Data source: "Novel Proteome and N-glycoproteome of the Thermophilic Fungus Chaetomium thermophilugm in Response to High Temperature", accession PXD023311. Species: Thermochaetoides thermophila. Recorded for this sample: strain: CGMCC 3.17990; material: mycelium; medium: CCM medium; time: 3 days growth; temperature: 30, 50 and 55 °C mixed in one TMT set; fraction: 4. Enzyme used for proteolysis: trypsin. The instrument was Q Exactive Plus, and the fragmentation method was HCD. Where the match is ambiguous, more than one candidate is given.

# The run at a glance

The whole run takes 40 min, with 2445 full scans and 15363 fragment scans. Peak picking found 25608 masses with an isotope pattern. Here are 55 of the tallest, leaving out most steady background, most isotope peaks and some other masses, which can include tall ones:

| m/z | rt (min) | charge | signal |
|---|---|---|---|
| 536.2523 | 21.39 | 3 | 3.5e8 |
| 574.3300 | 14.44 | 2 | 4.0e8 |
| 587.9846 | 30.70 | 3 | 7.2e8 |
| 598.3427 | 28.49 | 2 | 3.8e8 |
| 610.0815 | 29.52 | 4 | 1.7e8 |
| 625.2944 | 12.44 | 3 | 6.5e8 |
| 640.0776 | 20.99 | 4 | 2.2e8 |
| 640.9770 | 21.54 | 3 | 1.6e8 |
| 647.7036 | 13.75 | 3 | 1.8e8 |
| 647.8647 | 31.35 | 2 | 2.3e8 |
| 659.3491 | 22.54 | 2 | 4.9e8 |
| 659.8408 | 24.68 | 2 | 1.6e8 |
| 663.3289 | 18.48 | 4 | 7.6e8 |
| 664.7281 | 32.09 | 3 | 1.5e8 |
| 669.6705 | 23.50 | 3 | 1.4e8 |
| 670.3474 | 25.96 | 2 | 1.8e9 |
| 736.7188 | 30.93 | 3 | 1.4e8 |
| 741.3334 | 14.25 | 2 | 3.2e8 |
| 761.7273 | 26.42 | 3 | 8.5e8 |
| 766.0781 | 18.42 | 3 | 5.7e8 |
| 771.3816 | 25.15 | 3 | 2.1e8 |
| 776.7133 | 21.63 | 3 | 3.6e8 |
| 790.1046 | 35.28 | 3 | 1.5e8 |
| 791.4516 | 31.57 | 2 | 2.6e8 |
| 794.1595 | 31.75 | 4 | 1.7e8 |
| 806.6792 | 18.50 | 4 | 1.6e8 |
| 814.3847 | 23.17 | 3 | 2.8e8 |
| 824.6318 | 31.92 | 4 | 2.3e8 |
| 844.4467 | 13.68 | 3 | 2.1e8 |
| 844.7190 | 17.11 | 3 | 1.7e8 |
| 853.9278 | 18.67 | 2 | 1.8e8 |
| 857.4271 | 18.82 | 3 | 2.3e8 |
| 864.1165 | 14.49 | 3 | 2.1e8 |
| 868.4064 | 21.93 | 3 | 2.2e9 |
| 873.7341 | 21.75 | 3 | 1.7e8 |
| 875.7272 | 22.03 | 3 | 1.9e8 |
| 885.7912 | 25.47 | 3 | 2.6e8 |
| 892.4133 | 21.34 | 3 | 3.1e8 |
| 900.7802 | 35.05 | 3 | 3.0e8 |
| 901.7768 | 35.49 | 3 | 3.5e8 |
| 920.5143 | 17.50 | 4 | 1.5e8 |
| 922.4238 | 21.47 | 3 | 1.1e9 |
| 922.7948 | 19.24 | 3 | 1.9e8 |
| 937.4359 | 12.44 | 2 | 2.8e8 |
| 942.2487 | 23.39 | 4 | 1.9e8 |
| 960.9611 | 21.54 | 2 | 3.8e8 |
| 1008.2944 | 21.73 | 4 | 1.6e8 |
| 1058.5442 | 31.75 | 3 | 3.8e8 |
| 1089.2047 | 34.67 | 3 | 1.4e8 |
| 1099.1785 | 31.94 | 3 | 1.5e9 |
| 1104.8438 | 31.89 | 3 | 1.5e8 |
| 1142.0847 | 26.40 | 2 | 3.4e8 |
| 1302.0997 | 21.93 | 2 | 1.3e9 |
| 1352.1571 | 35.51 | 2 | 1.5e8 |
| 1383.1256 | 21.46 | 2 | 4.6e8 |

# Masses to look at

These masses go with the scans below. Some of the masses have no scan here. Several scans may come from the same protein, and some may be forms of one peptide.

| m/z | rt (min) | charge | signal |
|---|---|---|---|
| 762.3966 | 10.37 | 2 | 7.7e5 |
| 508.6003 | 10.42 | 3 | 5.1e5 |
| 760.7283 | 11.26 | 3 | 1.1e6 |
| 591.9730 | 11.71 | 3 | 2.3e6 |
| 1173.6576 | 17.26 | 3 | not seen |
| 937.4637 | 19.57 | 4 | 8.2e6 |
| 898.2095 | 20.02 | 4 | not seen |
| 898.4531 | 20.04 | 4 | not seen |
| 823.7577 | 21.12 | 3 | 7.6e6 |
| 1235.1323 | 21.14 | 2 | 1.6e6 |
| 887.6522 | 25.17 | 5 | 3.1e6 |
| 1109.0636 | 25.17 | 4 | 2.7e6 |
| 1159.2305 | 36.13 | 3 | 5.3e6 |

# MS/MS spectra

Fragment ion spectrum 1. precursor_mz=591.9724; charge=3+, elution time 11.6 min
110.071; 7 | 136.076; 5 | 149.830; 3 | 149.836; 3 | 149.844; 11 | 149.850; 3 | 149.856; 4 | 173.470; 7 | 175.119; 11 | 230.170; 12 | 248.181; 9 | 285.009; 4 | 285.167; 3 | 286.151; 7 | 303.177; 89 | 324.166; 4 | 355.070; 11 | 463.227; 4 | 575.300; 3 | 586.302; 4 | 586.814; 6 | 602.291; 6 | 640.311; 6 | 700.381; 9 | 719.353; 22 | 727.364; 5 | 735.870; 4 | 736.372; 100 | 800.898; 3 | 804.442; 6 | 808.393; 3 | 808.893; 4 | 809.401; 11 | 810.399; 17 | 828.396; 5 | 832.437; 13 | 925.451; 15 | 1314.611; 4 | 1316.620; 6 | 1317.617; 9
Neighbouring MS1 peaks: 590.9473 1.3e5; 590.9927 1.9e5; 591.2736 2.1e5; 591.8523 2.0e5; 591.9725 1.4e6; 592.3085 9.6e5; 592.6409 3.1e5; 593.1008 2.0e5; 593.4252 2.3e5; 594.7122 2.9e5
First choice: (+229.16)-SGGSGSGLPSRPSDQR
Certainty: highly likely, 90%
Peak labels: 175.12 y1, 230.17 whole tag, 285.17 y2-18, 286.15 y2-17, 303.18 y2, 463.23 y8-17^2, 575.30 b5, 586.30 parent-17^3, 586.81 b11^2, 602.29 y5, 719.35 b7, 727.36 b14-18^2, 736.37 b14^2, 804.44 a8, 828.40 y7-17, 832.44 b8, 925.45 y8-17

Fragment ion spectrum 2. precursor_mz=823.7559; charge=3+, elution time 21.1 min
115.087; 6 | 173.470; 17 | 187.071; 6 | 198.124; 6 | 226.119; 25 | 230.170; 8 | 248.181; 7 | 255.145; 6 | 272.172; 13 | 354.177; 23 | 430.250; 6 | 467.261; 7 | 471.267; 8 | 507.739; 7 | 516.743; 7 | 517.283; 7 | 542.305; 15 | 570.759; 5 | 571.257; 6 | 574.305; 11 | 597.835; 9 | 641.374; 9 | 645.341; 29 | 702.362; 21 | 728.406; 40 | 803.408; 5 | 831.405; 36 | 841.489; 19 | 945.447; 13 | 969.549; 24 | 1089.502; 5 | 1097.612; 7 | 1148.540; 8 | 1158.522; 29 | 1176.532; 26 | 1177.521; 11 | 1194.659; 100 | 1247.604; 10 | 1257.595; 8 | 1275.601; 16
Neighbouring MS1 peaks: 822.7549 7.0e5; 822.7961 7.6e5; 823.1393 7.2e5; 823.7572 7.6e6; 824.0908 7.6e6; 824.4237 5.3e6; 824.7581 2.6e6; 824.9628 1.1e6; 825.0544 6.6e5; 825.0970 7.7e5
First choice: (+229.16)-EASGAGENSGSVPQQISVAAQPR
Certainty: almost certain, 99%
Peak labels: 187.07 internal GE, 198.12 internal PQ-28, 226.12 internal PQ, 230.17 whole tag, 255.15 y2-17, 272.17 y2, 354.18 internal PQQ, 430.25 b2, 467.26 internal PQQI, 471.27 y4, 517.28 b3, 542.31 y5, 574.31 b4, 597.84 y11^2, 641.37 y6, 645.34 b5, 702.36 b6, 728.41 y7, 803.41 a7, 831.41 b7, 841.49 y8, 945.45 b8, 969.55 y9, 1089.50 b10, 1097.61 y10, 1148.54 a11, 1158.52 b11-18, 1176.53 b11, 1194.66 y11, 1247.60 a12, 1257.60 b12-18, 1275.60 b12

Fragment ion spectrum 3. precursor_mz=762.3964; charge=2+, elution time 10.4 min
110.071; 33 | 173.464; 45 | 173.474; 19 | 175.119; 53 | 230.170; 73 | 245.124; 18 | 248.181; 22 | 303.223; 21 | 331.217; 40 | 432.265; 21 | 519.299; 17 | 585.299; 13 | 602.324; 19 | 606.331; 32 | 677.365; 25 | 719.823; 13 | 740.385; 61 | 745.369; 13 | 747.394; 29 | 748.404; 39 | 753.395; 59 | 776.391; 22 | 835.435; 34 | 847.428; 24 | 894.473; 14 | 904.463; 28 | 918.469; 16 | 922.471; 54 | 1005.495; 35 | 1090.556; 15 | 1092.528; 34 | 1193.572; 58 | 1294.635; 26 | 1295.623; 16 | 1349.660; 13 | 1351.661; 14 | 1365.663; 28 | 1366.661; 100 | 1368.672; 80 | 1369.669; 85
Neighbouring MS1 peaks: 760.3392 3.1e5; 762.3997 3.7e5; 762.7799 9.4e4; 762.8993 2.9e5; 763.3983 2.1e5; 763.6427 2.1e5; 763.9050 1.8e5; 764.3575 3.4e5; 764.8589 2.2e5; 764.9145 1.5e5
First choice: (+229.16)-TTSSAASSPATASR
Certainty: almost certain, 99%
Peak labels: 175.12 y1, 230.17 whole tag, 245.12 y2-17, 303.22 a1, 331.22 b1, 432.27 b2, 519.30 b3, 585.30 y6-17, 602.32 y6, 606.33 b4, 677.37 b5, 748.40 b6, 753.40 parent-18^2, 776.39 y8, 835.44 b7, 847.43 y9, 894.47 a8, 904.46 b8-18, 918.47 y10, 922.47 b8, 1005.50 y11, 1090.56 b10, 1092.53 y12, 1193.57 y13

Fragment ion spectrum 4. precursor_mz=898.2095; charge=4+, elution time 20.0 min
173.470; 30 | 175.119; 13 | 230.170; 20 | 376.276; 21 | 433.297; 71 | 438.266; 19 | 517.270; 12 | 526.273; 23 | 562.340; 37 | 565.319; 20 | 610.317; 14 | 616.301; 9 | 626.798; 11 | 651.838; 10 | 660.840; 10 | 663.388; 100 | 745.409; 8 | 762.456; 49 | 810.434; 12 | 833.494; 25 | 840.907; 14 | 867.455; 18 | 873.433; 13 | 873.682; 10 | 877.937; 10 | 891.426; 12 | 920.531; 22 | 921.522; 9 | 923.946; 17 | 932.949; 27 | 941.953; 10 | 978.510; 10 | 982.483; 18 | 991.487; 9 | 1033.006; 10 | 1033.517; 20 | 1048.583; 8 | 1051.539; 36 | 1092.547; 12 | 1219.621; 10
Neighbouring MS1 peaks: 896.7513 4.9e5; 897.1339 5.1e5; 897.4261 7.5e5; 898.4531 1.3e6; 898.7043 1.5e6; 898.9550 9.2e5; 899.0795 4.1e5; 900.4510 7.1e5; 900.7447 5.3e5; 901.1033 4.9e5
First choice: (+229.16)-HAPSSTGPSPATSSADTTVTTSAAEQSAVTEGK(+229.16)
Certainty: highly likely, 90%
Peak labels: 230.17 whole tag, 376.28 y1, 433.30 y2, 438.27 b2, 517.27 b9-18^2, 526.27 b9^2, 562.34 y3, 610.32 b11^2, 651.84 b12-18^2, 660.84 b12^2, 663.39 y4, 762.46 y5, 810.43 b6, 833.49 y6, 840.91 b16^2, 867.46 b7, 891.43 b17^2, 920.53 y7, 932.95 b18-18^2, 941.95 b18^2, 982.48 b19-18^2, 991.49 b19^2, 1033.01 b20-18^2, 1048.58 y8, 1051.54 b9, 1219.62 b11

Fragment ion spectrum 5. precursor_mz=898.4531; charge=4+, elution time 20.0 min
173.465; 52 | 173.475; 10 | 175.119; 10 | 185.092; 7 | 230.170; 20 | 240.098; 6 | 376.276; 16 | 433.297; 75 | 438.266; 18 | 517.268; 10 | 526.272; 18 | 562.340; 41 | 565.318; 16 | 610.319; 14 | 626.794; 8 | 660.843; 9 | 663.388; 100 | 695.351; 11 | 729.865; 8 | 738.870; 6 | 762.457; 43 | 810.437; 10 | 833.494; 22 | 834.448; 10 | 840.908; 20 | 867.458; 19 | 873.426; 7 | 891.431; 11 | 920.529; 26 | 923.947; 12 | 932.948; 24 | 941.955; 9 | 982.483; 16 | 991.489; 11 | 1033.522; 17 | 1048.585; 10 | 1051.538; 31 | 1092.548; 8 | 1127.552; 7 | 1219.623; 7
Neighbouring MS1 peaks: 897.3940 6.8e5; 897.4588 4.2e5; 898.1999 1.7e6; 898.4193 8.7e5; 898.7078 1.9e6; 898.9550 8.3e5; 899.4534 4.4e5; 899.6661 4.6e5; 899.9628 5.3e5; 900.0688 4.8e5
First choice: (+229.16)-HAPSSTGPSPATSSADTTVTTSAAEQSAVTEGK(+229.16) picked at isotope +1
Certainty: almost certain, 99%
Peak labels: 185.09 internal PS, 230.17 whole tag, 376.28 y1, 433.30 y2, 438.27 b2, 517.27 b9-18^2, 526.27 b9^2, 562.34 y3, 610.32 b11^2, 660.84 b12^2, 663.39 y4, 695.35 b13-18^2, 738.87 b14-18^2, 762.46 y5, 810.44 b6, 833.49 y6, 840.91 b16^2, 867.46 b7, 891.43 b17^2, 920.53 y7, 932.95 b18-18^2, 941.96 b18^2, 982.48 b19-18^2, 991.49 b19^2, 1033.52 b9-18, 1048.59 y8, 1051.54 b9, 1219.62 b11

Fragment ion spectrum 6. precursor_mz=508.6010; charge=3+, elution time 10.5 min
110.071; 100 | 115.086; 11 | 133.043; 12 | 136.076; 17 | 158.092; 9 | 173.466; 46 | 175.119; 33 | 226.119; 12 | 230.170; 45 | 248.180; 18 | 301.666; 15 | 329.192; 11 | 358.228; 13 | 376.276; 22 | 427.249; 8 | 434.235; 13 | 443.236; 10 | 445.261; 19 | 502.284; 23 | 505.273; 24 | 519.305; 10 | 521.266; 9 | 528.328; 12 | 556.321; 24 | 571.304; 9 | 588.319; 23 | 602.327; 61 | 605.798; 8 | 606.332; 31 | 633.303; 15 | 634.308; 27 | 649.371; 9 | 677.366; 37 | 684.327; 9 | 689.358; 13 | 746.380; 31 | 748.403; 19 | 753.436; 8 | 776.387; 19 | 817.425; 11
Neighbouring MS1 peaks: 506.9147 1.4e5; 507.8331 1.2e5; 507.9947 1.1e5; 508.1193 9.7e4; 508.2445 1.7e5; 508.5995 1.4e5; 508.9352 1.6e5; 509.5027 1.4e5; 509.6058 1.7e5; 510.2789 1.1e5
The same neutral mass as scan 3, at another charge and at about the same time. Recurring here: that scan's b4, b5, b6, y1, y6 and y8.
First choice: (+229.16)-TTSSAASSPATASR
Certainty: almost certain, 99%
Peak labels: 158.09 y1-17, 175.12 y1, 230.17 whole tag, 301.67 y6^2, 434.24 y4, 505.27 y5, 588.32 b4-18, 602.33 y6, 606.33 b4, 649.37 a5, 677.37 b5, 689.36 y7, 748.40 b6, 776.39 y8, 817.43 b7-18

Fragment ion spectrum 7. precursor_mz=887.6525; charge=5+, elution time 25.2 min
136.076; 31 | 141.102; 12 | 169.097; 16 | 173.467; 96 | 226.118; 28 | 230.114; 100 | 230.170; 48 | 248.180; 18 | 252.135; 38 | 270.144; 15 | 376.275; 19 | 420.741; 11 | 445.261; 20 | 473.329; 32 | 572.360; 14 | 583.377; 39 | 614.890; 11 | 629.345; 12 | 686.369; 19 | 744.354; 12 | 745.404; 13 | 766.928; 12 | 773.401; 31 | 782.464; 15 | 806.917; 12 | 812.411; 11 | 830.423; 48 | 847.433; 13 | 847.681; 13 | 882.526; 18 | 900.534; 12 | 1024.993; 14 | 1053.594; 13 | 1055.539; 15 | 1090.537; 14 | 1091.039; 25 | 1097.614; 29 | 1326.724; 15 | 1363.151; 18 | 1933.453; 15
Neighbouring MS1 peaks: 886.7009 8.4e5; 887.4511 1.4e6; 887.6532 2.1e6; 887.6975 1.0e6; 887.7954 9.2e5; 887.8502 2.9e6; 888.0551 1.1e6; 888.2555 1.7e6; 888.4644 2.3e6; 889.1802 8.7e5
First choice: (+229.16)-TGGPSGSGPQQQQQQFSHLPNYGNPATLPQK(+229.16)PTTTNPN picked at isotope +1
Certainty: highly likely, 85%
Peak labels: 136.08 imm Y, 230.11 y2, 230.17 whole tag, 252.14 internal PAT-18, 270.14 internal PAT, 445.26 b3, 583.38 internal PQK(+229.16), 629.35 b5, 686.37 b6, 744.35 y7, 745.40 a7, 773.40 b7, 812.41 b8-18, 830.42 b8, 882.53 internal PQK(+229.16)PTT, 1024.99 b18-18^2, 1055.54 b10, 1090.54 b19^2, 1091.04 b19^2+i, 1326.72 y10, 1363.15 b24^2

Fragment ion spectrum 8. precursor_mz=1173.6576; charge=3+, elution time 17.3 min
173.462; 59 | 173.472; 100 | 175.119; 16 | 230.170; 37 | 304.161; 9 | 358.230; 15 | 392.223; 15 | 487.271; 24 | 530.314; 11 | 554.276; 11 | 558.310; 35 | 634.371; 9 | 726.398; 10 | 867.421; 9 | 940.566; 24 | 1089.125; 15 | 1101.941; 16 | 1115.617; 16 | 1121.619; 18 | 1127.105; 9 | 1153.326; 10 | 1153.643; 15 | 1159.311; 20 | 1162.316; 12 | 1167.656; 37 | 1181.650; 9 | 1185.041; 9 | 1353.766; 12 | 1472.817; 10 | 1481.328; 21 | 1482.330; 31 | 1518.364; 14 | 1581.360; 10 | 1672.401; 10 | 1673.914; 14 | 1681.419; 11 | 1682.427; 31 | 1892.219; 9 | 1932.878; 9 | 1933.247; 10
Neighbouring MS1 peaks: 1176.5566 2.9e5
First choice: (+229.16)-QEAPASPK(+229.16)PASK(+229.16)PAETPAVTLGNREER
Certainty: highly likely, 90%
Peak labels: 175.12 y1, 230.17 whole tag, 304.16 y2, 358.23 b1, 487.27 b2, 530.31 a3, 558.31 b3, 634.37 b8^2, 726.40 b5, 940.57 b12^2, 1089.13 b15^2, 1167.66 parent-18^3, 1353.77 y21^2, 1472.82 y24-17^2, 1481.33 y24^2, 1581.36 y26^2

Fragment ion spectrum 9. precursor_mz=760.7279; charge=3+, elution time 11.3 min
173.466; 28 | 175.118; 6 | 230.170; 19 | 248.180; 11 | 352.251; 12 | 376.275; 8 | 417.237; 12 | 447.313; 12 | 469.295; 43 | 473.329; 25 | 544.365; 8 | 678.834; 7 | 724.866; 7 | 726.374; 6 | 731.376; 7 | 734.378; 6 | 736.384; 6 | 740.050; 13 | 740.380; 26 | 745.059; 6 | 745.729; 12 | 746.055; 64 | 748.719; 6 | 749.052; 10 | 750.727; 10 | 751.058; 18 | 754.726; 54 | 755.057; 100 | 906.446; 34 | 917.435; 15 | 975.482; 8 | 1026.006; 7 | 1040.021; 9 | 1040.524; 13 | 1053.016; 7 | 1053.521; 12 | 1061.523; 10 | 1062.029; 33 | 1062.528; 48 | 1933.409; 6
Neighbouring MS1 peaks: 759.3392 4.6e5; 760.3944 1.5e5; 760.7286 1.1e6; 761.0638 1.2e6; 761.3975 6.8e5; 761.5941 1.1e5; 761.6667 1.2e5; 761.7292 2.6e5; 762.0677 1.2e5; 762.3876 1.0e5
First choice: (+229.16)-TTASSRPSTTSSTTTDAK(+229.16) + a sodium ion in place of a proton (+21.982 Da) (site open)
Certainty: about even, 40%
Peak labels: 230.17 whole tag, 376.28 y1, 417.24 b6^2, 447.31 y2, 754.73 parent-18^3, 755.06 parent-17^3, 917.44 b16^2, 975.48 y17^2, 1061.52 y8

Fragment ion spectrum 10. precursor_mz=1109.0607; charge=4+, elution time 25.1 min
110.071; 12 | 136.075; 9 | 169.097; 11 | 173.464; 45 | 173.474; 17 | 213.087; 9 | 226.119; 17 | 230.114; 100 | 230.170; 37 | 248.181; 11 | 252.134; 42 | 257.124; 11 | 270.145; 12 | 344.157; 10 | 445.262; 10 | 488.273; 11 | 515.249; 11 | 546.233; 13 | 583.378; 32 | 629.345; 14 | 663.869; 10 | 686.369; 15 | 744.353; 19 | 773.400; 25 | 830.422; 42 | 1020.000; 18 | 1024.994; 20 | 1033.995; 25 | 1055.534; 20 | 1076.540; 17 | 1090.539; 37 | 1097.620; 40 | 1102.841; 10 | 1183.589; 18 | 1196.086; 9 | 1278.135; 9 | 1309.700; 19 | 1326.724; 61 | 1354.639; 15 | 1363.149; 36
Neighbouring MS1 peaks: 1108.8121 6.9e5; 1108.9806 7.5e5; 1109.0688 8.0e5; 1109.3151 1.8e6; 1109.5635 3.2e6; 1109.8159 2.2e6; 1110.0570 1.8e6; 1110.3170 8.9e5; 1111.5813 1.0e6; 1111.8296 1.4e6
First choice: (+229.16)-TGGPSGSGPQQQQQQFSHLPNYGNPATLPQK(+229.16)PTTTNPN
Certainty: highly likely, 90%
Peak labels: 110.07 imm H, 136.08 imm Y, 169.10 internal PA, 213.09 y2-17, 226.12 internal PQ, 230.11 y2, 230.17 whole tag, 252.13 internal PAT-18, 257.12 internal QQ, 270.15 internal PAT, 344.16 y3, 445.26 b3, 515.25 internal PTTTN, 546.23 internal PNYGN, 583.38 internal PQK(+229.16), 629.35 b5, 663.87 y10^2, 686.37 b6, 744.35 y7, 773.40 b7, 830.42 b8, 1024.99 b18-18^2, 1034.00 b18^2, 1055.53 b10, 1090.54 b19^2, 1183.59 b11, 1196.09 b21^2, 1309.70 y10-17, 1326.72 y10, 1354.64 b24-17^2, 1363.15 b24^2

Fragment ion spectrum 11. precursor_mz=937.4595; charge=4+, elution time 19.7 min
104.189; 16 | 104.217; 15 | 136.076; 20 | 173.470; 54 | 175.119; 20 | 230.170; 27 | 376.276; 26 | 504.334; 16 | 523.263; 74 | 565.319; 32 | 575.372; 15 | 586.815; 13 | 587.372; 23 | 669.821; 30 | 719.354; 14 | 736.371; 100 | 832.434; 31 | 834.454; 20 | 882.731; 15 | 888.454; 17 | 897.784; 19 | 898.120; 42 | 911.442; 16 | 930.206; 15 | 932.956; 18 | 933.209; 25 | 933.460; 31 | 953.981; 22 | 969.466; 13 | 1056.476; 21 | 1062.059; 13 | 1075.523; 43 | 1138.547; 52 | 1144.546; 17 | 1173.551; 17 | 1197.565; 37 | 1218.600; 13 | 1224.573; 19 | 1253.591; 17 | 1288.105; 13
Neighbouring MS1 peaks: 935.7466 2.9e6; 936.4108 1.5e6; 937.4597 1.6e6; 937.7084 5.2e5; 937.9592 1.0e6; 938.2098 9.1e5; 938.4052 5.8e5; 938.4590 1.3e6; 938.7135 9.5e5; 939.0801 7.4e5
Compared with scan 1, the neutral mass is about 1972.91 Da heavier. Shared peaks include scan 1's b7, b8, b11^2, b14^2 and y1.
First choice: (+229.16)-SGGSGSGLPSRPSDQRPAPGPGGYAPAPTGYDGYAGR
Certainty: about even, 60%
Peak labels: 136.08 imm Y, 175.12 y1, 230.17 whole tag, 523.26 y5, 586.82 b11^2, 719.35 b7, 736.37 b14^2, 832.43 b8, 897.78 b27^3, 898.12 b27^3+i, 932.96 parent-18^4, 933.21 parent-17^4, 933.46 parent-17^4+i, 953.98 b18-17^2, 1056.48 y10, 1075.52 b32^3, 1138.55 y23^2, 1224.57 y12, 1288.11 y26^2

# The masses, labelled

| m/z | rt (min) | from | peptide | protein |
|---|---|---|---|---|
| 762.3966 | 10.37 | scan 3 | (+229.16)-TTSSAASSPATASR | Uncharacterized protein (G0SAQ6) |
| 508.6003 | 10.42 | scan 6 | (+229.16)-TTSSAASSPATASR | Uncharacterized protein (G0SAQ6) |
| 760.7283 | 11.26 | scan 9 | (+229.16)-TTASSRPSTTSSTTTDAK(+229.16) with a sodium ion in place of a proton (+21.982 Da) (unlocalised) (only a guess) | Uncharacterized protein (G0SAQ6), if the peptide is right |
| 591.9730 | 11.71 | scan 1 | (+229.16)-SGGSGSGLPSRPSDQR | Vesicular-fusion protein SEC18 (G0RYH0) |
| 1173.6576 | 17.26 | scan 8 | (+229.16)-QEAPASPK(+229.16)PASK(+229.16)PAETPAVTLGNREER | dihydrolipoyllysine-residue succinyltransferase (G0SAX9) |
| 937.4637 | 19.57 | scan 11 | (+229.16)-SGGSGSGLPSRPSDQRPAPGPGGYAPAPTGYDGYAGR (uncertain) | Vesicular-fusion protein SEC18 (G0RYH0), if the peptide is right |
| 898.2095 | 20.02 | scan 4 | (+229.16)-HAPSSTGPSPATSSADTTVTTSAAEQSAVTEGK(+229.16) | R3H domain-containing protein (G0SDJ4) |
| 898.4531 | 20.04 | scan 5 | (+229.16)-HAPSSTGPSPATSSADTTVTTSAAEQSAVTEGK(+229.16) picked at isotope +1 | R3H domain-containing protein (G0SDJ4) |
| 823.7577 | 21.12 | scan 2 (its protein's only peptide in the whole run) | (+229.16)-EASGAGENSGSVPQQISVAAQPR | Zinc-finger domain-containing protein (G0S1V1) (rests on one peptide) |
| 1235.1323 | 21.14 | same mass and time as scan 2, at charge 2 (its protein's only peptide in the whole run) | (+229.16)-EASGAGENSGSVPQQISVAAQPR | Zinc-finger domain-containing protein (G0S1V1) (rests on one peptide) |
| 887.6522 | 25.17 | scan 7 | (+229.16)-TGGPSGSGPQQQQQQFSHLPNYGNPATLPQK(+229.16)PTTTNPN picked at isotope +1 | R3H domain-containing protein (G0SDJ4) |
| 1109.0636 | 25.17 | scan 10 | (+229.16)-TGGPSGSGPQQQQQQFSHLPNYGNPATLPQK(+229.16)PTTTNPN | R3H domain-containing protein (G0SDJ4) |
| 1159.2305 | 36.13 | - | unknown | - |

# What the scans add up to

- Scans 4, 5, 7 and 10: 2 peptides of R3H domain-containing protein (CTHT_0052000, G0SDJ4, Chaetomium thermophilum). These scans cover residues 52-84 and 764-801 of its 801 residues.